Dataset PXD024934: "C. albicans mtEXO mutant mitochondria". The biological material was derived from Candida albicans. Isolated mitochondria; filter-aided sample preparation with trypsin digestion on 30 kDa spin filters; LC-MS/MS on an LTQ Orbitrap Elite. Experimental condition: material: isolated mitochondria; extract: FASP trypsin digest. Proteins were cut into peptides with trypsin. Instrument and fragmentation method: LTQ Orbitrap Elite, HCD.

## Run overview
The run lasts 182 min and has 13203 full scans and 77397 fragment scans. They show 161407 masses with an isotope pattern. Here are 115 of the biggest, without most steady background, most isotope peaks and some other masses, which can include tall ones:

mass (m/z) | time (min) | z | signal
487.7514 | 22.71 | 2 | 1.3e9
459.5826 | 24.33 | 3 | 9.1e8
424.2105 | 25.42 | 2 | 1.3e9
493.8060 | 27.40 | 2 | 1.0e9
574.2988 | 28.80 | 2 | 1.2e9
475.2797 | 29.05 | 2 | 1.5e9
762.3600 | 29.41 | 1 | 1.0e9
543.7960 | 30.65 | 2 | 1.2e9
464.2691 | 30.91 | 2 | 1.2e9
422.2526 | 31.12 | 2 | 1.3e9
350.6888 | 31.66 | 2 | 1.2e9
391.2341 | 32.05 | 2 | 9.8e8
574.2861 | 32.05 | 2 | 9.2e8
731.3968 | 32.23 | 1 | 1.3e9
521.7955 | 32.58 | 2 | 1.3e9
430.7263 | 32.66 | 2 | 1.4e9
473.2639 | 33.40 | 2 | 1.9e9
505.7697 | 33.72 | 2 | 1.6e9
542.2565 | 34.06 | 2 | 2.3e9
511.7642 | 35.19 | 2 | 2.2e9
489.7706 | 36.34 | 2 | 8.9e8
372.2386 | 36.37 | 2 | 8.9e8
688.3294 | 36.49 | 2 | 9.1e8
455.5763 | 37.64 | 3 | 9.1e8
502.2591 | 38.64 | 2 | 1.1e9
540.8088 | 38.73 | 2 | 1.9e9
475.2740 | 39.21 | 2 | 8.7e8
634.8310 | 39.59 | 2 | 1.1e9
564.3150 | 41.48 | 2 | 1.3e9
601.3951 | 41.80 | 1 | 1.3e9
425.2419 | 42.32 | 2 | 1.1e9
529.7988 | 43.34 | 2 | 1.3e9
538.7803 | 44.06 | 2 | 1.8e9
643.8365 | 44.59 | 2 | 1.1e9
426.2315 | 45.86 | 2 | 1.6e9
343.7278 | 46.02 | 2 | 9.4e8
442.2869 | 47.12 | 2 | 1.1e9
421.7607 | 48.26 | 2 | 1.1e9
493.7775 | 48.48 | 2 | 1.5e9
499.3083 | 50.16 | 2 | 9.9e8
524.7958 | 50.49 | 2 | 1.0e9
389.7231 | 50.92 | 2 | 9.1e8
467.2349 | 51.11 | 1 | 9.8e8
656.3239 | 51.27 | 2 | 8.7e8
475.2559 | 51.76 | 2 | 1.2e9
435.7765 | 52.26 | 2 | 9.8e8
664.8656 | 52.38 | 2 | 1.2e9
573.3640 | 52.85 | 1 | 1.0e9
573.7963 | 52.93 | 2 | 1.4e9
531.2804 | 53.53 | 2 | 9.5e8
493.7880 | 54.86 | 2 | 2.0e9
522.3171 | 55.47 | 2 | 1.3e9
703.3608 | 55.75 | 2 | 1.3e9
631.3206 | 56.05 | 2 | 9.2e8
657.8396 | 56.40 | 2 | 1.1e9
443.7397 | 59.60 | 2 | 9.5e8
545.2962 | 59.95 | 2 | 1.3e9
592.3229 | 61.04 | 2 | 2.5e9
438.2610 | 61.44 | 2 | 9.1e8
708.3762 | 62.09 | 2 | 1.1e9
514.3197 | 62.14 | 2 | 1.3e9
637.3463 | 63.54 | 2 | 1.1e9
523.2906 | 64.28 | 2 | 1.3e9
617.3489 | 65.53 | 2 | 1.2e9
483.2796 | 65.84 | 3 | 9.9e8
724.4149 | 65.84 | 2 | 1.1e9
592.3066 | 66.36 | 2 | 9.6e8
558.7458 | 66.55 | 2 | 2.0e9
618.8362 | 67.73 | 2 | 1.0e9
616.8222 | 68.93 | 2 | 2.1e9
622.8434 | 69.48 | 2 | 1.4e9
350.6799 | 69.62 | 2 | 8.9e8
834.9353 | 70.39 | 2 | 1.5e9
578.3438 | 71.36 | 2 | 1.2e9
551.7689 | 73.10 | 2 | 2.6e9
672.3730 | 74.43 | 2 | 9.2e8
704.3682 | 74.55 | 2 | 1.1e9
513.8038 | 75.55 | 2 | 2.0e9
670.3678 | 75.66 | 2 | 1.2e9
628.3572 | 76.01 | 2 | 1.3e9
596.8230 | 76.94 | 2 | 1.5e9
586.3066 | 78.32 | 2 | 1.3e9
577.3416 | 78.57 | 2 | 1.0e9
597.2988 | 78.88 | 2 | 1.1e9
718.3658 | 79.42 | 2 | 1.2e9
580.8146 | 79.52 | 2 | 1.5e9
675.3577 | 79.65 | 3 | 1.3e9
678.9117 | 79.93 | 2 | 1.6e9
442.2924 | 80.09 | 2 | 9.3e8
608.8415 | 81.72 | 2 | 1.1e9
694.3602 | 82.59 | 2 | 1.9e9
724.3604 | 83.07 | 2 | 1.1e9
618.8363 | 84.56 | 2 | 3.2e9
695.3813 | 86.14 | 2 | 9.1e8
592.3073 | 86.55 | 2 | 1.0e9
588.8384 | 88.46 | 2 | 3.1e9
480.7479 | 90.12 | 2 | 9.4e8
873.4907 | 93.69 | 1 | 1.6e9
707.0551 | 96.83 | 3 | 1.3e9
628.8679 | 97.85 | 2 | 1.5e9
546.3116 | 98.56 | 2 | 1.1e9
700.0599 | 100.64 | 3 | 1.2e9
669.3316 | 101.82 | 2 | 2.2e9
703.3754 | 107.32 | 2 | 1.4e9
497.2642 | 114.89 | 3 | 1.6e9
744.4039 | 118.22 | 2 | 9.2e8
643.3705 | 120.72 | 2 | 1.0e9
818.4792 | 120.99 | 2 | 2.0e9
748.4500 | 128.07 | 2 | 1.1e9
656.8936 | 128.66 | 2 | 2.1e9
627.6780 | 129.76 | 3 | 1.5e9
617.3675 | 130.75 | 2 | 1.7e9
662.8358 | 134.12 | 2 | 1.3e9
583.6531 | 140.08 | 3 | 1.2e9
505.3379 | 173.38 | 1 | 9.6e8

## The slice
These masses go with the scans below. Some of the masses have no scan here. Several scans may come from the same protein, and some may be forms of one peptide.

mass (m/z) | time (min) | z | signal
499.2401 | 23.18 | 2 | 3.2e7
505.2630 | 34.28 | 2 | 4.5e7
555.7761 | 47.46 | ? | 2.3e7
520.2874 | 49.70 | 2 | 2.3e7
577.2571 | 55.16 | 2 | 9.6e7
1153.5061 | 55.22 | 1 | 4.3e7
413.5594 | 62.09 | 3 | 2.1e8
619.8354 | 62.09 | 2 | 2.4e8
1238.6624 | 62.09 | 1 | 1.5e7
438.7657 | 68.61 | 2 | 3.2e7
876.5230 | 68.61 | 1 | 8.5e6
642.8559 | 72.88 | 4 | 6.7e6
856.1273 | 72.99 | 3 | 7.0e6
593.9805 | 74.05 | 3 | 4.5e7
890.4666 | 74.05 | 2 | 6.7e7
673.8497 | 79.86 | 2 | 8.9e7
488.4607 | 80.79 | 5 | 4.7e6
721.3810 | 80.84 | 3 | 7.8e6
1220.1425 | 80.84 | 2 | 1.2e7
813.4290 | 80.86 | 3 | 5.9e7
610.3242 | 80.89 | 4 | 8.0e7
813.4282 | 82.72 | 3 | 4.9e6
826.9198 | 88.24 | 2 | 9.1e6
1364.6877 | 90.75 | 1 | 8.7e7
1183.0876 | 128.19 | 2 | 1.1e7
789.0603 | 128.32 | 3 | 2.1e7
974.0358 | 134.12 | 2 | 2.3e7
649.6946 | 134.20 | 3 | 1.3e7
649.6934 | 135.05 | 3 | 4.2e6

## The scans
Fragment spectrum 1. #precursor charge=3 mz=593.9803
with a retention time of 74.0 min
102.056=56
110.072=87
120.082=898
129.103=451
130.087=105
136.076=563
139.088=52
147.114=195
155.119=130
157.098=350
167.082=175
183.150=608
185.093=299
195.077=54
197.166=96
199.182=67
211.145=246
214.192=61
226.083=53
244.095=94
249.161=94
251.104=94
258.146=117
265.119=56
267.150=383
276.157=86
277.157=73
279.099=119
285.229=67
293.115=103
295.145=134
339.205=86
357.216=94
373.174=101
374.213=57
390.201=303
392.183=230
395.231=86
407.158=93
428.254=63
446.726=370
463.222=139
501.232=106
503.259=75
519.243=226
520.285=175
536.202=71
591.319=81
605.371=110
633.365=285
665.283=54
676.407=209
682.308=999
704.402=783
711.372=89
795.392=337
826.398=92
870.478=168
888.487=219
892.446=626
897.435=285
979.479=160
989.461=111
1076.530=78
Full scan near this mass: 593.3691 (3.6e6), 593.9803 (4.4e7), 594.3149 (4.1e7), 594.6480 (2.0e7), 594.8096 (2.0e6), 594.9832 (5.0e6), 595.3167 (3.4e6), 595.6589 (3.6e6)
Peak identities:
m/z 102.06: E immonium
m/z 129.10: y1-H2O
m/z 130.09: y1-NH3
m/z 136.08: Y immonium
m/z 147.11: y1
m/z 157.10: int. PS-CO
m/z 167.08: int. PS-H2O
m/z 183.15: int. PI-CO
m/z 185.09: int. PS
m/z 211.15: int. PI
m/z 214.19: a2
m/z 226.08: int. EN-H2O
m/z 244.10: int. EN
m/z 249.16: int. YL-CO
m/z 251.10: int. DY-CO
m/z 258.15: y2-H2O
m/z 265.12: int. YE-CO
m/z 276.16: y2
m/z 277.16: int. YL
m/z 279.10: int. DY
m/z 293.12: int. YE
m/z 339.21: b3-H2O
m/z 357.22: b3
m/z 373.17: y3-NH3
m/z 390.20: y3
m/z 392.18: int. LDY
m/z 395.23: int. PSPI
m/z 407.16: int. YEN
m/z 446.73: y7²⁺
m/z 463.22: int. DYLA
m/z 501.23: y4-H2O
m/z 519.24: y4
m/z 520.29: b4
m/z 536.20: int. YENE
m/z 605.37: a5
m/z 633.37: b5
m/z 665.28: y5-NH3
m/z 676.41: a6
m/z 682.31: y5
m/z 704.40: b6
m/z 795.39: y6
m/z 870.48: b8-H2O
m/z 888.49: b8
m/z 892.45: y7
m/z 979.48: y8
m/z 1076.53: y9
Plausible peptides:
1) KLDYLAPSPIYENEK: almost certain

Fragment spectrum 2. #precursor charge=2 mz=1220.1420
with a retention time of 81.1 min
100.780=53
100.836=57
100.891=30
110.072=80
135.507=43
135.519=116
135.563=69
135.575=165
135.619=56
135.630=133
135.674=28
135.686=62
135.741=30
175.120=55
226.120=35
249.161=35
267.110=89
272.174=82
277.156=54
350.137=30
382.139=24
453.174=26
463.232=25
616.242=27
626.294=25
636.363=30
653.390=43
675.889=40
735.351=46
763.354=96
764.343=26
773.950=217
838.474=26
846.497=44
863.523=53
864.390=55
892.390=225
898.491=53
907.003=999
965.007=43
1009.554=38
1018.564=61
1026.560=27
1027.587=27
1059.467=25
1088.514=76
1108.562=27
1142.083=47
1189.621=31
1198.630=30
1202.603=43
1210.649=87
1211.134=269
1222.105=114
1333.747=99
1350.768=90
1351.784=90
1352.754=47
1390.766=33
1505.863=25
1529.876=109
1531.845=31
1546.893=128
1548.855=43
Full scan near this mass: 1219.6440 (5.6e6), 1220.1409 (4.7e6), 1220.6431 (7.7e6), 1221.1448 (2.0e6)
Peak identities:
m/z 110.07: H immonium
m/z 175.12: y1
m/z 226.12: int. PQ
m/z 249.16: a2
m/z 267.11: int. HE
m/z 272.17: y2
m/z 277.16: b2
m/z 350.14: int. YAD
m/z 382.14: int. DHE
m/z 453.17: int. ADHE
m/z 463.23: int. HEPV
m/z 626.29: b5
m/z 636.36: y5-NH3
m/z 653.39: y5
m/z 675.89: y11²⁺
m/z 735.35: a6
m/z 763.35: b6
m/z 773.95: y13²⁺
m/z 838.47: y14²⁺
m/z 846.50: y7-NH3
m/z 863.52: y7
m/z 864.39: a7
m/z 892.39: b7
m/z 898.49: y15-NH3²⁺
m/z 907.00: y15²⁺
m/z 1009.55: y8-NH3
m/z 1088.51: b9
m/z 1210.65: parent-H2O²⁺
m/z 1211.13: parent-NH3²⁺
m/z 1333.75: y11-NH3
m/z 1350.77: y11
m/z 1529.88: y13-NH3
m/z 1546.89: y13
Plausible peptides:
1) YLYADHEPVPQVYPLPQRPR as its M+1 isotope: highly likely

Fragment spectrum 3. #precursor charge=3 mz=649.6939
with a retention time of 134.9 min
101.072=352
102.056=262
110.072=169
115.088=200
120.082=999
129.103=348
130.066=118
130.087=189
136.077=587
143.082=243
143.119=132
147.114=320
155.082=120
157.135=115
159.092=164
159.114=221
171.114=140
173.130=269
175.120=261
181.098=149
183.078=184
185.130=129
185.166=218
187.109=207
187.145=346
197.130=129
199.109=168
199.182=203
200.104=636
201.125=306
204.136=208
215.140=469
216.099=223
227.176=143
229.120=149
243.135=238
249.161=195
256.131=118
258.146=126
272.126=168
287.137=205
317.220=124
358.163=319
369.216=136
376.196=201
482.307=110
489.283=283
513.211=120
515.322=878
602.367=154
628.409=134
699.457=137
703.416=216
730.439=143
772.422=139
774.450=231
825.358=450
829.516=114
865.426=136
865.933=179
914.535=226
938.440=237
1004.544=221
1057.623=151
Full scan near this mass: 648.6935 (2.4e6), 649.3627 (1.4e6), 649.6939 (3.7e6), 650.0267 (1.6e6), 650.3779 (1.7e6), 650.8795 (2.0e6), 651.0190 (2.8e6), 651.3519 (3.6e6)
Peak identities:
m/z 101.07: Q immonium
m/z 102.06: E immonium
m/z 136.08: Y immonium
m/z 175.12: y1
m/z 183.08: b2-NH3
m/z 200.10: b2
m/z 376.20: y3
m/z 489.28: y4
m/z 602.37: y5
m/z 703.42: y6
m/z 774.45: y7
m/z 1004.54: y9
Plausible peptides:
1) AQYPGTLLVTEATLISNR: highly likely

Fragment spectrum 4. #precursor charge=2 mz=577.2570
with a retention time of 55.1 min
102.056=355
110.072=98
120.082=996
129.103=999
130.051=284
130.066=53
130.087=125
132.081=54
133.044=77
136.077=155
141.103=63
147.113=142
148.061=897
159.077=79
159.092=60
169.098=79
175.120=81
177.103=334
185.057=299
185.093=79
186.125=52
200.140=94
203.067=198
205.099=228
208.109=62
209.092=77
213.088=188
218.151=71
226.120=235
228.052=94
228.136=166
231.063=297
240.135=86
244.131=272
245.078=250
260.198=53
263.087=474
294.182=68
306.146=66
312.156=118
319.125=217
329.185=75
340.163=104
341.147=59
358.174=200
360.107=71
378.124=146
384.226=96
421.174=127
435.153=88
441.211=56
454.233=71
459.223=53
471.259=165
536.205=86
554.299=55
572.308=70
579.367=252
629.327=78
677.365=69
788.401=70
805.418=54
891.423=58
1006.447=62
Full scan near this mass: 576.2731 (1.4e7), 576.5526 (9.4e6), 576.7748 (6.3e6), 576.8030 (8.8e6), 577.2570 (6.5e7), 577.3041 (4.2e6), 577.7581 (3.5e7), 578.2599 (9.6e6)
Peak identities:
m/z 102.06: E immonium
m/z 120.08: F immonium
m/z 130.05: y1-H2O
m/z 148.06: y1
m/z 159.08: int. TG
m/z 177.10: int. GF-CO
m/z 200.14: int. NL-CO
m/z 203.07: int. DD-CO
m/z 205.10: int. GF
m/z 226.12: b2-H2O
m/z 228.14: int. NL
m/z 231.06: int. DD
m/z 244.13: b2
m/z 245.08: y2-H2O
m/z 263.09: y2
m/z 306.15: int. TGF
m/z 329.19: int. NLT
m/z 340.16: b3-H2O
m/z 341.15: b3-NH3
m/z 358.17: b3
m/z 360.11: y3-H2O
m/z 421.17: int. TGFD
m/z 435.15: int. GFDD
m/z 454.23: b4-NH3
m/z 471.26: b4
m/z 554.30: b5-H2O
m/z 572.31: b5
m/z 629.33: b6
m/z 891.42: b8
m/z 1006.45: b9
Plausible peptides:
1) DKNLTGFDDE: almost certain

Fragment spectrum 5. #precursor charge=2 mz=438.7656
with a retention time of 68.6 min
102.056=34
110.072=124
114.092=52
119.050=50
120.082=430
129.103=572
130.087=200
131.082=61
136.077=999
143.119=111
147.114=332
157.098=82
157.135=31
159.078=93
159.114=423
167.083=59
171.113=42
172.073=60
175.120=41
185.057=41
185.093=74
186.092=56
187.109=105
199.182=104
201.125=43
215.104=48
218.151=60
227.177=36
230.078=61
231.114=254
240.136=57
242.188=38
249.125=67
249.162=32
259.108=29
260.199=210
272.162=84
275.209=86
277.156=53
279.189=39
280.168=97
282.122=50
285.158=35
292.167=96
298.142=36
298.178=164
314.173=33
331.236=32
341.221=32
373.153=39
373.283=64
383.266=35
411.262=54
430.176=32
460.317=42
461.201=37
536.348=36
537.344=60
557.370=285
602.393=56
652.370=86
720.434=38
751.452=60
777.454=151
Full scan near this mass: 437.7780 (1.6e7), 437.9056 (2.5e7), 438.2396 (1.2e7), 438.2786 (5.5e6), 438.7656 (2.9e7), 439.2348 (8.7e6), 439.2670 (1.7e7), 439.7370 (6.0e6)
Peak identities:
m/z 129.10: a2
m/z 130.09: y1-NH3
m/z 136.08: Y immonium
m/z 147.11: y1
m/z 157.10: b2
m/z 167.08: int. PS-H2O
m/z 185.09: int. PS
m/z 199.18: int. LL-CO
m/z 201.13: int. SL
m/z 227.18: int. LL
m/z 242.19: y2-H2O
m/z 260.20: y2
m/z 279.19: y5²⁺
m/z 280.17: int. PSL-H2O
m/z 292.17: a3
m/z 298.18: int. PSL
m/z 373.28: y3
m/z 411.26: int. PSLL
m/z 460.32: y4
m/z 557.37: y5
m/z 720.43: y6
m/z 777.45: y7
Plausible peptides:
1) VGYPSLLK: almost certain

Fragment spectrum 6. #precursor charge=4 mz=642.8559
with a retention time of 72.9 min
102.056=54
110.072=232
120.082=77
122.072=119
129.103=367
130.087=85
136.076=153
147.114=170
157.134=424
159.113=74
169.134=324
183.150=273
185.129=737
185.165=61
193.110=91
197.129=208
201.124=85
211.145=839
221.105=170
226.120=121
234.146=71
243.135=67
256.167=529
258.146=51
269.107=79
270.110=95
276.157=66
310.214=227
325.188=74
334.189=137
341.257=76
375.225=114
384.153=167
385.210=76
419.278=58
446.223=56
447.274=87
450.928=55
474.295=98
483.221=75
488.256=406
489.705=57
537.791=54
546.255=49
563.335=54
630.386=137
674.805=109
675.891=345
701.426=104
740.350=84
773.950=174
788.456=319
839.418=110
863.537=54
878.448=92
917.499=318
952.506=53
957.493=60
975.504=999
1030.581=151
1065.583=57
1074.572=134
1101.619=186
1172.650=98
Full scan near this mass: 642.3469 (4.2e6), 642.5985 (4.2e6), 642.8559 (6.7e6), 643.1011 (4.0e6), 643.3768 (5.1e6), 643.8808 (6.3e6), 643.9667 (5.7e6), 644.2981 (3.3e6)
Peak identities:
m/z 102.06: E immonium
m/z 110.07: H immonium
m/z 136.08: Y immonium
m/z 256.17: y6³⁺
m/z 375.23: y6-NH3²⁺
m/z 446.22: b7²⁺
m/z 450.93: y11³⁺
m/z 563.34: y9²⁺
m/z 675.89: y11²⁺
m/z 773.95: y13²⁺
m/z 863.54: y7
m/z 957.49: b16²⁺
Plausible peptides:
1) KYLYADHEPVPQVYPLPQRPR as its M+2 isotope: about even

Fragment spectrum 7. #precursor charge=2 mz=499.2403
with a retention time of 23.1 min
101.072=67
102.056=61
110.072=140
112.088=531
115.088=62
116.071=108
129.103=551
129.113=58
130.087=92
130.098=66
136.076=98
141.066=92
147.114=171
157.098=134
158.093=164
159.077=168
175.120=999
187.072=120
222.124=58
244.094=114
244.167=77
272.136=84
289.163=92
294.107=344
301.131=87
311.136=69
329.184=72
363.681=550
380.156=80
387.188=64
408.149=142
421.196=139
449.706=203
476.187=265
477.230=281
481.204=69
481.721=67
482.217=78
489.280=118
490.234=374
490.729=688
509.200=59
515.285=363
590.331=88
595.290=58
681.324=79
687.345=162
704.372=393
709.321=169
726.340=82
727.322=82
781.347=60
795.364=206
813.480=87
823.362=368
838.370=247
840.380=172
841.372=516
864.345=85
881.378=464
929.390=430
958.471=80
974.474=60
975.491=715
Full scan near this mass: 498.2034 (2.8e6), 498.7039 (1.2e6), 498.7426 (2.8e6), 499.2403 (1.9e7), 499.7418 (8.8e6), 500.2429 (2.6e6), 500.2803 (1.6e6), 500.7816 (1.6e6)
Peak identities:
m/z 112.09: R-NH3 immonium
m/z 129.10: a2
m/z 129.11: R immonium
m/z 157.10: b2
m/z 158.09: y1-NH3
m/z 175.12: y1
m/z 272.14: y2-NH3
m/z 289.16: y2
m/z 294.11: b3
m/z 329.18: int. NTL
m/z 380.16: a4
m/z 408.15: b4
m/z 421.20: y7²⁺
m/z 449.71: y8²⁺
m/z 481.20: a5
m/z 489.28: y4
m/z 490.23: parent-H2O²⁺
m/z 490.73: parent-NH3²⁺
m/z 509.20: b5
m/z 590.33: y5
m/z 681.32: a7
m/z 687.35: y6-NH3
m/z 704.37: y6
m/z 709.32: b7
m/z 795.36: a8
m/z 823.36: b8
m/z 881.38: y8-NH3
Plausible peptides:
1) VGDNTLSNR, carrying a sodium ion in place of a proton (+21.982 Da) at an undetermined site: highly likely

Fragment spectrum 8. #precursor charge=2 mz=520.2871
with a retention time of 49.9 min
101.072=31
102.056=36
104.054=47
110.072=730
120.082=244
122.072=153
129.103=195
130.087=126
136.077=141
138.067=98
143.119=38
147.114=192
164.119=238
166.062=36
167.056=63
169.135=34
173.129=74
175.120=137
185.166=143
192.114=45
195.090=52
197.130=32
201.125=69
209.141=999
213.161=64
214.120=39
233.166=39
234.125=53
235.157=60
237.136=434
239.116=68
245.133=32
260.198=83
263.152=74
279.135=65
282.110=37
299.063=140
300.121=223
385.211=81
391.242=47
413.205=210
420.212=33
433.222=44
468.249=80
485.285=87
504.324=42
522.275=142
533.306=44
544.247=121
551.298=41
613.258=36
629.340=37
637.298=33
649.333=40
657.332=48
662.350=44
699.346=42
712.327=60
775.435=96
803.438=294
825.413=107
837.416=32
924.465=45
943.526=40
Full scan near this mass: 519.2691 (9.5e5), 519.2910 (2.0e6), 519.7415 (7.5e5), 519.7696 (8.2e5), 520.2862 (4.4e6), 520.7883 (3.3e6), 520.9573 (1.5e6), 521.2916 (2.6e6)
Peak identities:
m/z 104.05: M immonium
m/z 110.07: H immonium
m/z 129.10: y1-H2O
m/z 130.09: y1-NH3
m/z 147.11: y1
m/z 169.14: int. VP-CO
m/z 197.13: int. VP
m/z 209.14: a2
m/z 237.14: b2
m/z 245.13: int. LM
m/z 260.20: y2
m/z 282.11: int. PSD-H2O
m/z 300.12: int. PSD
m/z 391.24: y3
m/z 413.21: int. PSDL
m/z 504.32: y4
m/z 544.25: int. PSDLM
m/z 649.33: b6
m/z 657.33: int. PSDLML
m/z 803.44: y7
Plausible peptides:
1) HVPSDLMLK: almost certain

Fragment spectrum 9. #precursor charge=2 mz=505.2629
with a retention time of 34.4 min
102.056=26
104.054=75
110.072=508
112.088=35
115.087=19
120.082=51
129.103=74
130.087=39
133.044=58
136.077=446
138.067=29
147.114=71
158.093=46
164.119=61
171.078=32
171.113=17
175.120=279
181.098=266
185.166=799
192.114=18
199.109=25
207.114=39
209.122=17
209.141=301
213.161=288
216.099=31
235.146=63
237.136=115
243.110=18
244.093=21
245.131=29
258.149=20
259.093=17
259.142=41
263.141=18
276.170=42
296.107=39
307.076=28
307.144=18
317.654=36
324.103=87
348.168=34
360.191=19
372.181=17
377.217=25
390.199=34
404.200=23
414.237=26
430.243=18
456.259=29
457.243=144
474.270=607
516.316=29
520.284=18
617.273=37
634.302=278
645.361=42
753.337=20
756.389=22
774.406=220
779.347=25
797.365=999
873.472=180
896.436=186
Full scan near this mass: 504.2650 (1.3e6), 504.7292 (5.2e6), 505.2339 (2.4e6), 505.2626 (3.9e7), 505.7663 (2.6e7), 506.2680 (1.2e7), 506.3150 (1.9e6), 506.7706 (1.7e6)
Peak identities:
m/z 112.09: R-NH3 immonium
m/z 133.04: C(cam) immonium
m/z 136.08: Y immonium
m/z 158.09: y1-NH3
m/z 171.11: int. PT-CO
m/z 175.12: y1
m/z 181.10: int. PT-H2O
m/z 185.17: a2
m/z 199.11: int. PT
m/z 213.16: b2
m/z 235.15: int. VY-CO
m/z 259.14: y2-NH3
m/z 263.14: int. VY
m/z 276.17: y2
m/z 296.11: int. YC[+57.0215]-CO
m/z 317.65: y5²⁺
m/z 324.10: int. YC[+57.0215]
m/z 360.19: y3-NH3
m/z 377.22: y3
m/z 456.26: y4-H2O
m/z 457.24: y4-NH3
m/z 474.27: y4
m/z 617.27: y5-NH3
m/z 634.30: y5
m/z 797.37: y6
m/z 896.44: y7
Plausible peptides:
1) IVYC[+57.0215]PTTR: almost certain
Apparently also in the isolation window: HVEELIDR/2 at m/z 505.77, with b2 237.14, y4 516.32, y5 645.36, y6 774.41, y7 873.47

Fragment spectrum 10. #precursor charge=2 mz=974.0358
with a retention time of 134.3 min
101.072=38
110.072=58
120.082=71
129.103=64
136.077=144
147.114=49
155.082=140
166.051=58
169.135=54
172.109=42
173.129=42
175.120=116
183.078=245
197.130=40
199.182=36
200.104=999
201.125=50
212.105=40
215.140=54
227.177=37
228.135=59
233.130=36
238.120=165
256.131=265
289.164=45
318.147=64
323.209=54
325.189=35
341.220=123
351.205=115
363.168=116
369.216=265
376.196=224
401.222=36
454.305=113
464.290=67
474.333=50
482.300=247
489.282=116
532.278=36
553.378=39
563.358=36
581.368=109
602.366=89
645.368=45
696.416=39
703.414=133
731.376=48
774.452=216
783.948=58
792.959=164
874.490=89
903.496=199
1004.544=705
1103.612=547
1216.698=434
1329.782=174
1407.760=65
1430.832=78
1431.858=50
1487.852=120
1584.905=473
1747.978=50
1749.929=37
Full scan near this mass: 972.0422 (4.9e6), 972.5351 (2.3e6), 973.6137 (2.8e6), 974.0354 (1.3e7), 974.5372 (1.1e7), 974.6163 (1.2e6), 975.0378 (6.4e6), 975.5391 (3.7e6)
The same neutral mass as scan 3, in a different charge state. Recurring here: that scan's b2, y1, y3, y4, y5, y6, y7 and y9.
Peak identities:
m/z 101.07: Q immonium
m/z 136.08: Y immonium
m/z 155.08: int. PG
m/z 172.11: a2
m/z 173.13: int. VT-CO
m/z 175.12: y1
m/z 183.08: b2-NH3
m/z 197.13: int. TL-H2O
m/z 199.18: int. LL-CO
m/z 200.10: b2
m/z 201.13: int. VT
m/z 215.14: int. TL
m/z 227.18: int. LL
m/z 238.12: int. PGT-H2O
m/z 256.13: int. PGT
m/z 289.16: y2
m/z 318.15: int. YPG
m/z 363.17: b3
m/z 369.22: int. PGTL
m/z 376.20: y3
m/z 482.30: int. PGTLL
m/z 489.28: y4
m/z 581.37: int. PGTLLV
m/z 602.37: y5
m/z 703.41: y6
m/z 731.38: b7
m/z 774.45: y7
m/z 783.95: y15-H2O²⁺
m/z 792.96: y15²⁺
m/z 874.49: y16²⁺
m/z 903.50: y8
m/z 1004.54: y9
m/z 1103.61: y10
m/z 1216.70: y11
m/z 1329.78: y12
m/z 1430.83: y13
m/z 1487.85: y14
m/z 1584.91: y15
m/z 1747.98: y16
Plausible peptides:
1) AQYPGTLLVTEATLISNR: almost certain

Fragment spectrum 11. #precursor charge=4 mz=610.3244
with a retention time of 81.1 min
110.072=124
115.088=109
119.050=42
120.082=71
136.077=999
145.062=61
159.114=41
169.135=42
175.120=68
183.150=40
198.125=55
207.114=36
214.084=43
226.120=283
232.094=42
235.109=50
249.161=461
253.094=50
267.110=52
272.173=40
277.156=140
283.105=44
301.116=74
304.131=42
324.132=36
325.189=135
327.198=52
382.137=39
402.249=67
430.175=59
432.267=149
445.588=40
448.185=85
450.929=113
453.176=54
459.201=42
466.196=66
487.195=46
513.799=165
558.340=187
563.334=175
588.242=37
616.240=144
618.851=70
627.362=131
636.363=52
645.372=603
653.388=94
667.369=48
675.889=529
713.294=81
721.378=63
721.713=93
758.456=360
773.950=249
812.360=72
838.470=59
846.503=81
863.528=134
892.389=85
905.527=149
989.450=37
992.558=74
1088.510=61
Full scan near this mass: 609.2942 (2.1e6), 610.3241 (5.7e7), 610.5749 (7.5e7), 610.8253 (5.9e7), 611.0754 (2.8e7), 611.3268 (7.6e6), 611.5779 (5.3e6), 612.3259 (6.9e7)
Peak identities:
m/z 110.07: H immonium
m/z 136.08: Y immonium
m/z 175.12: y1
m/z 198.13: int. PQ-CO
m/z 207.11: int. YA-CO
m/z 226.12: int. PQ
m/z 235.11: int. YA
m/z 249.16: a2
m/z 253.09: int. DH
m/z 267.11: int. HE
m/z 272.17: y2
m/z 277.16: b2
m/z 324.13: int. ADH
m/z 325.19: int. VPQ
m/z 327.20: y5²⁺
m/z 382.14: int. DHE
m/z 432.27: y7²⁺
m/z 450.93: y11³⁺
m/z 453.18: int. ADHE
m/z 487.20: int. YADH
m/z 513.80: y8²⁺
m/z 563.33: y9²⁺
m/z 618.85: y10-NH3²⁺
m/z 627.36: y10²⁺
m/z 636.36: y5-NH3
m/z 653.39: y5
m/z 675.89: y11²⁺
m/z 721.38: y18³⁺
m/z 721.71: y18³⁺ 13C
m/z 773.95: y13²⁺
m/z 838.47: y14²⁺
m/z 846.50: y7-NH3
m/z 863.53: y7
m/z 892.39: b7
m/z 989.45: b8
m/z 1088.51: b9
Plausible peptides:
1) YLYADHEPVPQVYPLPQRPR: almost certain

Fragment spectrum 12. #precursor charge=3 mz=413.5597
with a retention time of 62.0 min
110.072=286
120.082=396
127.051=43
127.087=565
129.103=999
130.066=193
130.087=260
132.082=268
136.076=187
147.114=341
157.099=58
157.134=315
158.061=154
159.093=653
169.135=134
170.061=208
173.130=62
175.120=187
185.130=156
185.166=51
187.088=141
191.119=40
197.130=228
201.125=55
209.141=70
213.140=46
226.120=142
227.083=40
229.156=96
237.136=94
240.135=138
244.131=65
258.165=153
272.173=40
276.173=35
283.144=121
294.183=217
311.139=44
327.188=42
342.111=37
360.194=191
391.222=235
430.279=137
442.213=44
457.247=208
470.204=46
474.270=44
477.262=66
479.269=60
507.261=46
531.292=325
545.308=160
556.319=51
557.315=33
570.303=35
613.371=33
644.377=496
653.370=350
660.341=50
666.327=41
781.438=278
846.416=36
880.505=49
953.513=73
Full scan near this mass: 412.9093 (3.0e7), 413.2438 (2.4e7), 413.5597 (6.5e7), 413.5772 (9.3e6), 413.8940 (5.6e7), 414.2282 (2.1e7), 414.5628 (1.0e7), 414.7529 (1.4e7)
Peak identities:
m/z 120.08: F immonium
m/z 129.10: y1-H2O
m/z 130.09: y1-NH3
m/z 136.08: Y immonium
m/z 147.11: y1
m/z 159.09: W immonium
m/z 258.17: a2
m/z 276.17: y2-H2O
m/z 294.18: y2
m/z 327.19: y5²⁺
m/z 360.19: int. PVY
m/z 457.25: y3
m/z 477.26: y8²⁺
m/z 507.26: int. PVYF
m/z 556.32: y4
m/z 570.30: y9²⁺
m/z 653.37: y5
m/z 666.33: b6-NH3
m/z 953.51: y8
Plausible peptides:
1) VWGDKPVYFK: almost certain
Apparently also in the isolation window: VGSLVHVDAALR/3 at m/z 412.91, with b2 157.10, y1 175.12, b3 244.13, y4 430.28, y5 545.31, y6 644.38, y7 781.44, y8 880.51

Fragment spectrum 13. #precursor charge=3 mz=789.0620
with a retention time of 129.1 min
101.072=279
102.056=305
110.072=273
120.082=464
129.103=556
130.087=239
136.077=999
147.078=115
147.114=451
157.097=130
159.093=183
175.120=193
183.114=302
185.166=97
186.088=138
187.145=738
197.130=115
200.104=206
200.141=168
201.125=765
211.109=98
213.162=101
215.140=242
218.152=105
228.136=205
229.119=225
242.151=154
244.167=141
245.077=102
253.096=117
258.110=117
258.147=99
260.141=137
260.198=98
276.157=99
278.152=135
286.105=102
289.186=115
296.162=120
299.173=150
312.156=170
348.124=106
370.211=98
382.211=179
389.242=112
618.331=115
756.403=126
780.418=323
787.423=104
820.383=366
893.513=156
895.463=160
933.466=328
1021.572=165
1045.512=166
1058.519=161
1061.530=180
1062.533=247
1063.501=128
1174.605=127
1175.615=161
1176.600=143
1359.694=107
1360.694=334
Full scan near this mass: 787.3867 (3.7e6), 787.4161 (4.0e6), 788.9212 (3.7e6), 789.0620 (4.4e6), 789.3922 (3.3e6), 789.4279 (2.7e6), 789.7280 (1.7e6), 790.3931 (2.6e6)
Peak identities:
m/z 101.07: Q immonium
m/z 102.06: a1
m/z 110.07: H immonium
m/z 129.10: y1-H2O
m/z 130.09: y1-NH3
m/z 136.08: Y immonium
m/z 147.11: y1
m/z 200.14: y2-H2O
m/z 201.13: a2
m/z 211.11: b2-H2O
m/z 218.15: y2
m/z 229.12: b2
m/z 289.19: y3
m/z 312.16: b3-H2O
m/z 382.21: y7-H2O²⁺
m/z 895.46: y8
m/z 1058.52: y9
Plausible peptides:
1) EVTEQEIHDIIYNDYTIAAK: highly likely

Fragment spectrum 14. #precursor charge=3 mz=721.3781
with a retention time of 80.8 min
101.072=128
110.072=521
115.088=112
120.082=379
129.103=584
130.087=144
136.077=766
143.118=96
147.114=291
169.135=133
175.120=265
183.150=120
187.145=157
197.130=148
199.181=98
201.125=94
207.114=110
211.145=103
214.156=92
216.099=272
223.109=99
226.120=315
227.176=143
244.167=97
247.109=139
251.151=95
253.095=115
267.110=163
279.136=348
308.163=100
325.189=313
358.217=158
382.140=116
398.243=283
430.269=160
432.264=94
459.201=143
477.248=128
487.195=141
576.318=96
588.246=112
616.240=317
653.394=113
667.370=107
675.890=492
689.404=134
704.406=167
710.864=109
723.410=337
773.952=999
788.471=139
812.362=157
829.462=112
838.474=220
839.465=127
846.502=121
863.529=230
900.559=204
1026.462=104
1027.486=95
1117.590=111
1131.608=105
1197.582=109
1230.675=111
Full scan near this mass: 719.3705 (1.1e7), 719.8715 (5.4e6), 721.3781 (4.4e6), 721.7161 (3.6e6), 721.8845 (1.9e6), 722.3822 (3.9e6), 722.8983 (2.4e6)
Relative to scan 11, the neutral mass is about 276.16 Da lighter. Shared peaks include that scan's y1, y5, y7, y7²⁺, y11²⁺, y13²⁺ and y14²⁺. Shifted by that mass: scan 11's b7 to 616.24 (b5 here), b9 to 812.36 (b7 here).
Peak identities:
m/z 101.07: Q immonium
m/z 110.07: H immonium
m/z 136.08: Y immonium
m/z 175.12: y1
m/z 207.11: a2
m/z 325.19: int. VPQ
m/z 382.14: int. DHE
m/z 432.26: y7²⁺
m/z 459.20: a4
m/z 487.20: b4
m/z 588.25: a5
m/z 616.24: b5
m/z 653.39: y5
m/z 667.37: y11-NH3²⁺
m/z 675.89: y11²⁺
m/z 773.95: y13²⁺
m/z 812.36: b7
m/z 829.46: y14-H2O²⁺
m/z 838.47: y14²⁺
m/z 846.50: y7-NH3
m/z 863.53: y7
Plausible peptides:
1) YADHEPVPQVYPLPQRPR: highly likely

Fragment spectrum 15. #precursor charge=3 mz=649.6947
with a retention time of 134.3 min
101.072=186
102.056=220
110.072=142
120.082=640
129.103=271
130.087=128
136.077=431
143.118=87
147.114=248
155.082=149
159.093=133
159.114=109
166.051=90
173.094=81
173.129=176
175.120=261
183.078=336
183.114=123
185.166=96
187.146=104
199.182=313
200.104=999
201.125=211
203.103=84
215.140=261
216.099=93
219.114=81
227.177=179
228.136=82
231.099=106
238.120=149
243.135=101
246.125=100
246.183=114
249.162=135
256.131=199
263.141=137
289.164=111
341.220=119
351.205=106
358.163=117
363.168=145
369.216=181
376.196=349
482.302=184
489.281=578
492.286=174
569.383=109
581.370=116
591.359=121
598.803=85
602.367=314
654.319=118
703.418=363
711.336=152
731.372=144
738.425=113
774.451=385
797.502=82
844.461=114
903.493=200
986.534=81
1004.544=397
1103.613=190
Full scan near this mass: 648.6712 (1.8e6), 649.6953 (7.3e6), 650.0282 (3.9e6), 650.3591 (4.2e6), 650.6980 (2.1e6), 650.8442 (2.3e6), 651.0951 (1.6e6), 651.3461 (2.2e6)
Same precursor as scan 3. The peaks in common include scan 3's b2, y1, y3, y4, y5, y6, y7 and y9.
Peak identities:
m/z 101.07: Q immonium
m/z 102.06: E immonium
m/z 136.08: Y immonium
m/z 155.08: int. PG
m/z 173.09: int. AT
m/z 173.13: int. VT-CO
m/z 175.12: y1
m/z 183.08: b2-NH3
m/z 183.11: int. VT-H2O
m/z 187.15: int. TL-CO
m/z 199.18: int. LL-CO
m/z 200.10: b2
m/z 201.13: int. VT
m/z 203.10: int. TE-CO
m/z 215.14: int. TL
m/z 227.18: int. LL
m/z 231.10: int. TE
m/z 238.12: int. PGT-H2O
m/z 256.13: int. PGT
m/z 289.16: y2
m/z 363.17: b3
m/z 369.22: int. PGTL
m/z 376.20: y3
m/z 482.30: int. PGTLL
m/z 489.28: y4
m/z 581.37: int. PGTLLV
m/z 602.37: y5
m/z 703.42: y6
m/z 731.37: b7
m/z 774.45: y7
m/z 844.46: b8
m/z 903.49: y8
m/z 986.53: y9-H2O
m/z 1004.54: y9
m/z 1103.61: y10
Plausible peptides:
1) AQYPGTLLVTEATLISNR: almost certain

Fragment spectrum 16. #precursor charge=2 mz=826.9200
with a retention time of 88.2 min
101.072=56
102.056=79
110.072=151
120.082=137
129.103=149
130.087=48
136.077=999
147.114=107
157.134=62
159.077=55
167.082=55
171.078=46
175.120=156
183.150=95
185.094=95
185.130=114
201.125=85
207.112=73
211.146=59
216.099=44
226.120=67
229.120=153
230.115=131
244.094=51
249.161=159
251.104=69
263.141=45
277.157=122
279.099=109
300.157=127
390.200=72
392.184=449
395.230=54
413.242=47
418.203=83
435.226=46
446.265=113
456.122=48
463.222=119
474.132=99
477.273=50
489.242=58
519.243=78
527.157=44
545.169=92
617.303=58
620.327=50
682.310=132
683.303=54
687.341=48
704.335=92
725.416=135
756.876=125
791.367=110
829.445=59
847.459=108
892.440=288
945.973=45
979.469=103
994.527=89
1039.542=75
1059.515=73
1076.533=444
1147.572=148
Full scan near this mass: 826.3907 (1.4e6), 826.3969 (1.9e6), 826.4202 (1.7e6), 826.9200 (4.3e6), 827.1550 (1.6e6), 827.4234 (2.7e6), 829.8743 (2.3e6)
Peak identities:
m/z 102.06: E immonium
m/z 129.10: y1-H2O
m/z 130.09: y1-NH3
m/z 136.08: Y immonium
m/z 147.11: y1
m/z 157.13: int. LA-CO
m/z 167.08: int. PS-H2O
m/z 183.15: int. PI-CO
m/z 185.09: int. PS
m/z 185.13: int. LA
m/z 201.13: a2
m/z 211.15: int. PI
m/z 216.10: int. EN-CO
m/z 229.12: b2
m/z 244.09: int. EN
m/z 249.16: int. YL-CO
m/z 251.10: int. DY-CO
m/z 277.16: int. YL
m/z 279.10: int. DY
m/z 390.20: y3
m/z 392.18: b3
m/z 395.23: int. PSPI
m/z 463.22: int. DYLA
m/z 519.24: y4
m/z 682.31: y5
m/z 687.34: int. PSPIYE
m/z 892.44: y7
m/z 1059.52: y9-NH3
m/z 1076.53: y9
m/z 1147.57: y10
Plausible peptides:
1) LDYLAPSPIYENEK as its M+1 isotope: almost certain

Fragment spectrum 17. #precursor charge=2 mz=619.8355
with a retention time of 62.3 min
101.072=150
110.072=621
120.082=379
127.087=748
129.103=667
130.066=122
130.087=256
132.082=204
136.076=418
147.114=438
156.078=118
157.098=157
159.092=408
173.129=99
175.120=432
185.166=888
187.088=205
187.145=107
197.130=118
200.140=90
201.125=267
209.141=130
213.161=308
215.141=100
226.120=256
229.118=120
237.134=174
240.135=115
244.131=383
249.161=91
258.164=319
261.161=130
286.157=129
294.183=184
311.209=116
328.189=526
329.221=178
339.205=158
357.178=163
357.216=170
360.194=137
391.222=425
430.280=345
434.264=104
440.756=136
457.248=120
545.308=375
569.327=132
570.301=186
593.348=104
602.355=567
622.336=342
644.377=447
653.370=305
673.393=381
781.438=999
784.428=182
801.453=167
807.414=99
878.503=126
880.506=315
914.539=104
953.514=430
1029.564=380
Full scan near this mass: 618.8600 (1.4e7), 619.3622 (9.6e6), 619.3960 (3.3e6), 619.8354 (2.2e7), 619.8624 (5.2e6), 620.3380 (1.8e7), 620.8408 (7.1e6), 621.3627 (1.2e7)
The same neutral mass as scan 12, in a different charge state and at about the same time. The peaks in common include that scan's y1, y2, y3, y5, y8 and y9²⁺.
Peak identities:
m/z 120.08: F immonium
m/z 129.10: y1-H2O
m/z 130.09: y1-NH3
m/z 136.08: Y immonium
m/z 147.11: y1
m/z 159.09: W immonium
m/z 258.16: a2
m/z 286.16: b2
m/z 294.18: y2
m/z 360.19: int. PVY
m/z 457.25: y3
m/z 570.30: y9²⁺
m/z 653.37: y5
m/z 953.51: y8
Plausible peptides:
1) VWGDKPVYFK: almost certain
Apparently also in the isolation window: VGSLVHVDAALR/2 at m/z 618.86, with b2 157.10, y1 175.12, b3 244.13, b4 357.22, y4 430.28, y5 545.31, b6 593.35, y6 644.38, y7 781.44, y8 880.51

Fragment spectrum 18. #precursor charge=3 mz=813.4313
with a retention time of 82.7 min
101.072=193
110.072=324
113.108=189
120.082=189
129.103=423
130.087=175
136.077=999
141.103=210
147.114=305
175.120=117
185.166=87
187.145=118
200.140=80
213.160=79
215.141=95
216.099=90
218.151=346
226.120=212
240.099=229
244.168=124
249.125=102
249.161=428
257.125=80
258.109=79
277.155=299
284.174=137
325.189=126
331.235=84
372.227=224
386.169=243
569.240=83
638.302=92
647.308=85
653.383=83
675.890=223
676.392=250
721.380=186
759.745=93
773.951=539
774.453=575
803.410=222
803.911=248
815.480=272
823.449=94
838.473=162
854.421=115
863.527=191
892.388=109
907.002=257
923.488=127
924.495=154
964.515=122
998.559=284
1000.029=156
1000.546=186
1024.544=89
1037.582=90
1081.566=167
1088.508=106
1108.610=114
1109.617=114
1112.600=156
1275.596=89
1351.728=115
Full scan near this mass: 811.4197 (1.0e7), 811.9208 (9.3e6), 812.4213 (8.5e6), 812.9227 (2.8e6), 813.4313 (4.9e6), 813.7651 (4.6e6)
Same neutral mass as scan 11, at another charge, but 2 min later. The peaks in common include that scan's b9, y1, y5, y7, y11²⁺, y13²⁺, y14²⁺ and y18³⁺.
Peak identities:
m/z 101.07: Q immonium
m/z 110.07: H immonium
m/z 136.08: Y immonium
m/z 175.12: y1
m/z 249.16: a2
m/z 277.16: b2
m/z 325.19: int. VPQ
m/z 653.38: y5
m/z 675.89: y11²⁺
m/z 676.39: y11²⁺ 13C
m/z 721.38: y18³⁺
m/z 773.95: y13²⁺
m/z 774.45: y13²⁺ 13C
m/z 838.47: y14²⁺
m/z 863.53: y7
m/z 892.39: b7
m/z 907.00: y15²⁺
m/z 964.52: y16²⁺
m/z 1000.03: y17²⁺
m/z 1081.57: y18²⁺
m/z 1088.51: b9
Plausible peptides:
1) YLYADHEPVPQVYPLPQRPR: almost certain

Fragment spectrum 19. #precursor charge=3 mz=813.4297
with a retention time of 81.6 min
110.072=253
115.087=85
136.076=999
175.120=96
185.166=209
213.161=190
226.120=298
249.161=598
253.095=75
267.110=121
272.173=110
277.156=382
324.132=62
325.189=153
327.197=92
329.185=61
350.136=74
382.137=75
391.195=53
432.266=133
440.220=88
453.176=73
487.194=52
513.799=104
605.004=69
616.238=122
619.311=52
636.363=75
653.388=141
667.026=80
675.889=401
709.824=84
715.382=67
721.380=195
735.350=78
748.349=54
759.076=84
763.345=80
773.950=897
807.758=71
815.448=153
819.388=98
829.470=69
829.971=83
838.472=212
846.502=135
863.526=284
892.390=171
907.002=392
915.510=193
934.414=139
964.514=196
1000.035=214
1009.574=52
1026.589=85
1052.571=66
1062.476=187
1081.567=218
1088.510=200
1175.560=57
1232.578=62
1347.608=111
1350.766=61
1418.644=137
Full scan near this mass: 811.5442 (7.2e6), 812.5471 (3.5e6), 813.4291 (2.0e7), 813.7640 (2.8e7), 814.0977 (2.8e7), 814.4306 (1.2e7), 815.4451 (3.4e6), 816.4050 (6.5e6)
The same neutral mass as scan 11, in a different charge state and at about the same time. Shared peaks include scan 11's y5²⁺, y7, y7²⁺, y8²⁺, y11²⁺, y13²⁺, y14²⁺ and y18³⁺.
Peak identities:
m/z 110.07: H immonium
m/z 136.08: Y immonium
m/z 175.12: y1
m/z 226.12: int. PQ
m/z 249.16: a2
m/z 253.10: int. DH
m/z 267.11: int. HE
m/z 272.17: y2
m/z 277.16: b2
m/z 324.13: int. ADH
m/z 325.19: int. VPQ
m/z 327.20: y5²⁺
m/z 350.14: int. YAD
m/z 382.14: int. DHE
m/z 432.27: y7²⁺
m/z 440.22: b3
m/z 453.18: int. ADHE
m/z 487.19: int. YADH
m/z 513.80: y8²⁺
m/z 636.36: y5-NH3
m/z 653.39: y5
m/z 667.03: y17³⁺
m/z 675.89: y11²⁺
m/z 721.38: y18³⁺
m/z 735.35: a6
m/z 759.08: y19³⁺
m/z 763.35: b6
m/z 773.95: y13²⁺
m/z 807.76: parent-NH3³⁺
m/z 829.47: y14-H2O²⁺
m/z 829.97: y14-H2O²⁺ 13C
m/z 838.47: y14²⁺
m/z 846.50: y7-NH3
m/z 863.53: y7
m/z 892.39: b7
m/z 907.00: y15²⁺
m/z 964.51: y16²⁺
m/z 1000.04: y17²⁺
m/z 1026.59: y8
m/z 1081.57: y18²⁺
m/z 1088.51: b9
m/z 1350.77: y11
Plausible peptides:
1) YLYADHEPVPQVYPLPQRPR: almost certain

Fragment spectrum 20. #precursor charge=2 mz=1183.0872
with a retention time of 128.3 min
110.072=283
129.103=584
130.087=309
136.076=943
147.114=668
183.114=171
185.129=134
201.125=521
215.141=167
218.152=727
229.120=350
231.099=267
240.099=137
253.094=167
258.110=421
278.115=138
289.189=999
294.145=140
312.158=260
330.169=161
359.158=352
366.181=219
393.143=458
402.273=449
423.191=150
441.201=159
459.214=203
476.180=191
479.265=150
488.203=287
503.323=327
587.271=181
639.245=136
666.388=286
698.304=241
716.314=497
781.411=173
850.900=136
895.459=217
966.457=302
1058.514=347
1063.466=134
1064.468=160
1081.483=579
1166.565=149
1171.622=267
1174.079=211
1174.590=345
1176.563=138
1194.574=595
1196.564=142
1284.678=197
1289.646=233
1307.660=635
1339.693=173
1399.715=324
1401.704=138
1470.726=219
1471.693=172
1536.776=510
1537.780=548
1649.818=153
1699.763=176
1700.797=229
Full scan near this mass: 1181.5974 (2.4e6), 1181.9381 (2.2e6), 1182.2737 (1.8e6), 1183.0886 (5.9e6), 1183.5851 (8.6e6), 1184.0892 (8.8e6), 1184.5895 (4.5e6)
Same neutral mass as scan 13, in a different charge state. Recurring here: scan 13's b2, y1, y2, y3, y8 and y9.
Peak identities:
m/z 110.07: H immonium
m/z 129.10: y1-H2O
m/z 130.09: y1-NH3
m/z 136.08: Y immonium
m/z 147.11: y1
m/z 185.13: int. IA
m/z 201.13: a2
m/z 215.14: int. TI
m/z 218.15: y2
m/z 229.12: b2
m/z 231.10: int. TE
m/z 240.10: int. EQ-H2O
m/z 253.09: int. HD
m/z 258.11: int. EQ
m/z 278.12: int. YN
m/z 289.19: y3
m/z 312.16: b3-H2O
m/z 330.17: b3
m/z 359.16: int. TEQ
m/z 366.18: int. IHD
m/z 393.14: int. YND
m/z 402.27: y4
m/z 441.20: b4-H2O
m/z 459.21: b4
m/z 479.27: int. IHDI
m/z 488.20: int. TEQE
m/z 503.32: y5
m/z 587.27: b5
m/z 666.39: y6
m/z 698.30: b6-H2O
m/z 716.31: b6
m/z 781.41: y7
m/z 895.46: y8
m/z 966.46: b8
m/z 1058.51: y9
m/z 1063.47: b9-H2O
m/z 1064.47: b9-NH3
m/z 1081.48: b9
m/z 1171.62: y10
m/z 1174.08: parent-H2O²⁺
m/z 1174.59: parent-NH3²⁺
m/z 1176.56: b10-H2O
m/z 1194.57: b10
m/z 1284.68: y11
m/z 1289.65: b11-H2O
m/z 1307.66: b11
m/z 1399.72: y12
m/z 1470.73: b12
m/z 1536.78: y13
m/z 1537.78: y13 13C
Plausible peptides:
1) EVTEQEIHDIIYNDYTIAAK: almost certain

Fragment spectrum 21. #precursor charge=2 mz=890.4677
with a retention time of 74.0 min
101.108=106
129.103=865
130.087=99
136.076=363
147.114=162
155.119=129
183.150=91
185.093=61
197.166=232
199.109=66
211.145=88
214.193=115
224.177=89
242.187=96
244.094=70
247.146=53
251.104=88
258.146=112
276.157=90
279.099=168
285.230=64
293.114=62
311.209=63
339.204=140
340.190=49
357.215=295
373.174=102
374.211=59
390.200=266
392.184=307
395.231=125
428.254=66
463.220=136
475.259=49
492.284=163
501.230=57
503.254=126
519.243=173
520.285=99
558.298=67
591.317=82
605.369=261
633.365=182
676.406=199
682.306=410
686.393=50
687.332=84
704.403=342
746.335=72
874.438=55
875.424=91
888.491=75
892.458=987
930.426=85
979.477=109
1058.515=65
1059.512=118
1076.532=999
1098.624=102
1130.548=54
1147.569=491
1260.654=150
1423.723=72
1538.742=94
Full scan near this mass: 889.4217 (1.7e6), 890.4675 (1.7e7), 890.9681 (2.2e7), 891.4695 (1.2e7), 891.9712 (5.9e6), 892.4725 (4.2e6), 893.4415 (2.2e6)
The same neutral mass as scan 1, in a different charge state and at about the same time. Recurring here: scan 1's b8, y1, y2, y3, y4, y5, y8 and y9.
Peak identities:
m/z 101.11: a1
m/z 129.10: y1-H2O
m/z 130.09: y1-NH3
m/z 136.08: Y immonium
m/z 147.11: y1
m/z 183.15: int. PI-CO
m/z 185.09: int. PS
m/z 211.15: int. PI
m/z 214.19: a2
m/z 224.18: b2-H2O
m/z 242.19: b2
m/z 244.09: int. EN
m/z 251.10: int. DY-CO
m/z 258.15: y2-H2O
m/z 276.16: y2
m/z 279.10: int. DY
m/z 293.11: int. YE
m/z 339.20: b3-H2O
m/z 340.19: b3-NH3
m/z 357.22: b3
m/z 373.17: y3-NH3
m/z 374.21: int. PIY
m/z 390.20: y3
m/z 392.18: int. LDY
m/z 395.23: int. PSPI
m/z 463.22: int. DYLA
m/z 492.28: a4
m/z 501.23: y4-H2O
m/z 503.25: b4-NH3
m/z 519.24: y4
m/z 520.29: b4
m/z 558.30: int. PSPIY
m/z 605.37: a5
m/z 633.37: b5
m/z 676.41: a6
m/z 682.31: y5
m/z 686.39: b6-H2O
m/z 704.40: b6
m/z 746.34: int. PIYENE
m/z 874.44: y7-H2O
m/z 875.42: y7-NH3
m/z 888.49: b8
m/z 979.48: y8
m/z 1058.52: y9-H2O
m/z 1059.51: y9-NH3
m/z 1076.53: y9
m/z 1098.62: b10
m/z 1130.55: y10-NH3
m/z 1147.57: y10
m/z 1260.65: y11
m/z 1423.72: y12
m/z 1538.74: y13
Plausible peptides:
1) KLDYLAPSPIYENEK: almost certain

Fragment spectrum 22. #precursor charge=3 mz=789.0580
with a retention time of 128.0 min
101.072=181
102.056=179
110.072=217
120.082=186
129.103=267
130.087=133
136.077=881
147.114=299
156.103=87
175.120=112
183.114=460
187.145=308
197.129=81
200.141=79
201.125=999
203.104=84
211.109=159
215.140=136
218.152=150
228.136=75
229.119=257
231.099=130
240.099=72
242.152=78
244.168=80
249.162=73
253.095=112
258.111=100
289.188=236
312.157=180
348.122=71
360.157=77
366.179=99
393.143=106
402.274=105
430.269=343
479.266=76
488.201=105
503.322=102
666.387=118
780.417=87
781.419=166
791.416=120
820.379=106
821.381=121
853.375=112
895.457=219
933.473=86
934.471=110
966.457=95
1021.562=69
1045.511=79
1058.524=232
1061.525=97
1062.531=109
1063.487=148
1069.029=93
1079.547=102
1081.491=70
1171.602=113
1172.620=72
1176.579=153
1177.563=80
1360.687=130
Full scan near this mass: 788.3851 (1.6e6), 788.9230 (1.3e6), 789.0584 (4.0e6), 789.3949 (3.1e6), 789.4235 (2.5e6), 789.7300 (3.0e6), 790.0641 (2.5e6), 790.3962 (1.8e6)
The same neutral mass as scan 20, at another charge and at about the same time. Recurring here: that scan's y3, y4, y5, y6, y7, y8, y9 and y10.
Peak identities:
m/z 101.07: Q immonium
m/z 102.06: a1
m/z 110.07: H immonium
m/z 129.10: y1-H2O
m/z 130.09: y1-NH3
m/z 136.08: Y immonium
m/z 147.11: y1
m/z 187.15: int. TI-CO
m/z 197.13: int. TI-H2O
m/z 200.14: y2-H2O
m/z 201.13: a2
m/z 203.10: int. TE-CO
m/z 211.11: b2-H2O
m/z 215.14: int. TI
m/z 218.15: y2
m/z 229.12: b2
m/z 231.10: int. TE
m/z 240.10: int. EQ-H2O
m/z 253.10: int. HD
m/z 258.11: int. EQ
m/z 289.19: y3
m/z 312.16: b3-H2O
m/z 366.18: int. IHD
m/z 393.14: int. YND
m/z 402.27: y4
m/z 479.27: int. IHDI
m/z 488.20: int. TEQE
m/z 503.32: y5
m/z 666.39: y6
m/z 781.42: y7
m/z 895.46: y8
m/z 966.46: b8
m/z 1058.52: y9
m/z 1069.03: y18²⁺
m/z 1081.49: b9
m/z 1171.60: y10
Plausible peptides:
1) EVTEQEIHDIIYNDYTIAAK: almost certain

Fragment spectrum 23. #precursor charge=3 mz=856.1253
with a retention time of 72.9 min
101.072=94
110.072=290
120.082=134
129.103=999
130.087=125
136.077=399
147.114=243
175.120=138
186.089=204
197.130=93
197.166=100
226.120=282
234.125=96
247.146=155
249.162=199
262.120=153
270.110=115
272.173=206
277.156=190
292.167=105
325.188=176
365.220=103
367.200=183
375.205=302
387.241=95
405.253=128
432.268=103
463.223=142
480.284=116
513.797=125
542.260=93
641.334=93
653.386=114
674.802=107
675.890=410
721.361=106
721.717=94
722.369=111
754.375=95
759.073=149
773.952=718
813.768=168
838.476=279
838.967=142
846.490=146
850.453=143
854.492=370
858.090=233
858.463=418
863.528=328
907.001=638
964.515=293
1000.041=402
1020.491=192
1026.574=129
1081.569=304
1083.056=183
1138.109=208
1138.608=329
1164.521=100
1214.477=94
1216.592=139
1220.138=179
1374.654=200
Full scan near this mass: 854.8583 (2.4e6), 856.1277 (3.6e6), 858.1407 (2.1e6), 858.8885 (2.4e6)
Against scan 18, this peptide measures about 128.08 Da heavier. The peaks in common include scan 18's y7, y11²⁺, y13²⁺, y14²⁺, y15²⁺, y16²⁺, y17²⁺ and y18²⁺. Shifted by that mass: scan 18's b7 to 1020.49 (b8 here), b9 to 1216.59 (b10 here).
Peak identities:
m/z 101.07: Q immonium
m/z 110.07: H immonium
m/z 136.08: Y immonium
m/z 175.12: y1
m/z 197.13: int. PV
m/z 226.12: int. PQ
m/z 249.16: int. YL-CO
m/z 272.17: y2
m/z 277.16: int. YL
m/z 292.17: b2
m/z 325.19: int. VPQ
m/z 387.24: b3-H2O
m/z 405.25: b3
m/z 432.27: y7²⁺
m/z 463.22: int. LYAD
m/z 513.80: y8²⁺
m/z 653.39: y5
m/z 675.89: y11²⁺
m/z 721.36: b12²⁺
m/z 754.38: b6
m/z 759.07: y19³⁺
m/z 773.95: y13²⁺
m/z 838.48: y14²⁺
m/z 846.49: y7-NH3
m/z 850.45: parent-NH3³⁺
m/z 863.53: y7
m/z 907.00: y15²⁺
m/z 964.52: y16²⁺
m/z 1000.04: y17²⁺
m/z 1020.49: b8
m/z 1026.57: y8
m/z 1081.57: y18²⁺
m/z 1138.11: y19²⁺
m/z 1138.61: y19²⁺ 13C
m/z 1216.59: b10
Plausible peptides:
1) KYLYADHEPVPQVYPLPQRPR: almost certain

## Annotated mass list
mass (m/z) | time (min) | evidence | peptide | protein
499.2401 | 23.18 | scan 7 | VGDNTLSNR with a sodium ion in place of a proton (+21.982 Da) (unlocalised) | Probable NADPH dehydrogenase (Q5A4J9)
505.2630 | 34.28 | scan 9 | IVYC[+57.0215]PTTR | Probable NADPH dehydrogenase (Q5A4J9)
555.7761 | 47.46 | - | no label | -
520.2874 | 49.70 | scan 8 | HVPSDLMLK | Probable NADPH dehydrogenase (Q5A4J9)
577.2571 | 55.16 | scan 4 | DKNLTGFDDE | NADH-ubiquinone oxidoreductase 9.5 kDa subunit (A0A1D8PLS9)
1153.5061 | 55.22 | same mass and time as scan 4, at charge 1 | DKNLTGFDDE | NADH-ubiquinone oxidoreductase 9.5 kDa subunit (A0A1D8PLS9)
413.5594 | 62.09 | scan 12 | VWGDKPVYFK | NADH-ubiquinone oxidoreductase 9.5 kDa subunit (A0A1D8PLS9)
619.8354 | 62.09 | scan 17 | VWGDKPVYFK | NADH-ubiquinone oxidoreductase 9.5 kDa subunit (A0A1D8PLS9)
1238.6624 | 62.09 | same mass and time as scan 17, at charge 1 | VWGDKPVYFK | NADH-ubiquinone oxidoreductase 9.5 kDa subunit (A0A1D8PLS9)
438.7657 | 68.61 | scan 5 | VGYPSLLK | Probable NADPH dehydrogenase (Q5A4J9)
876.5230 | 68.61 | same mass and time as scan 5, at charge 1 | VGYPSLLK | Probable NADPH dehydrogenase (Q5A4J9)
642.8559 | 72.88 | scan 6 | KYLYADHEPVPQVYPLPQRPR as its M+2 isotope (uncertain) | NADH-ubiquinone oxidoreductase 9.5 kDa subunit (A0A1D8PLS9), if the peptide is right
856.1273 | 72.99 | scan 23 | KYLYADHEPVPQVYPLPQRPR | NADH-ubiquinone oxidoreductase 9.5 kDa subunit (A0A1D8PLS9)
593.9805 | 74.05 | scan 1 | KLDYLAPSPIYENEK | Probable NADPH dehydrogenase (Q5A4J9)
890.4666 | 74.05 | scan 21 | KLDYLAPSPIYENEK | Probable NADPH dehydrogenase (Q5A4J9)
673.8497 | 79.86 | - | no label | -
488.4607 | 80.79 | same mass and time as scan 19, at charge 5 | YLYADHEPVPQVYPLPQRPR | NADH-ubiquinone oxidoreductase 9.5 kDa subunit (A0A1D8PLS9)
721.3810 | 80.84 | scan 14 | YADHEPVPQVYPLPQRPR | NADH-ubiquinone oxidoreductase 9.5 kDa subunit (A0A1D8PLS9)
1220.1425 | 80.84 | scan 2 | YLYADHEPVPQVYPLPQRPR as its M+1 isotope | NADH-ubiquinone oxidoreductase 9.5 kDa subunit (A0A1D8PLS9)
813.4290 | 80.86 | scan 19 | YLYADHEPVPQVYPLPQRPR | NADH-ubiquinone oxidoreductase 9.5 kDa subunit (A0A1D8PLS9)
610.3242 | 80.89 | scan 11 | YLYADHEPVPQVYPLPQRPR | NADH-ubiquinone oxidoreductase 9.5 kDa subunit (A0A1D8PLS9)
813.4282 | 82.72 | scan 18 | YLYADHEPVPQVYPLPQRPR | NADH-ubiquinone oxidoreductase 9.5 kDa subunit (A0A1D8PLS9)
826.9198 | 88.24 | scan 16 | LDYLAPSPIYENEK as its M+1 isotope | Probable NADPH dehydrogenase (Q5A4J9)
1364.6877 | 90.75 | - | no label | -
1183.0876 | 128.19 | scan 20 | EVTEQEIHDIIYNDYTIAAK | Probable NADPH dehydrogenase (Q5A4J9)
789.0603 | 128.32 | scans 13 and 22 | EVTEQEIHDIIYNDYTIAAK | Probable NADPH dehydrogenase (Q5A4J9)
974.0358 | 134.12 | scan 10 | AQYPGTLLVTEATLISNR | Probable NADPH dehydrogenase (Q5A4J9)
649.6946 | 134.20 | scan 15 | AQYPGTLLVTEATLISNR | Probable NADPH dehydrogenase (Q5A4J9)
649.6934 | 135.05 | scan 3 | AQYPGTLLVTEATLISNR | Probable NADPH dehydrogenase (Q5A4J9)

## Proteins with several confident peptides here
- Scans 1, 3, 5, 7, 8, 9, 10, 13, 15, 16, 20, 21 and 22: 8 peptides of Probable NADPH dehydrogenase (CAALFM_C601420CA, Q5A4J9). These scans cover residues 18-34, 48-56, 62-79, 122-129, 132-146 and 160-179 of its 413 residues.
- Scans 2, 4, 11, 12, 14, 17, 18, 19 and 23: 5 peptides of NADH-ubiquinone oxidoreductase 9.5 kDa subunit (CAALFM_C403400WA, A0A1D8PLS9). These scans cover residues 6-15 and 53-83 of its 83 residues. Scan 6 may belong here too.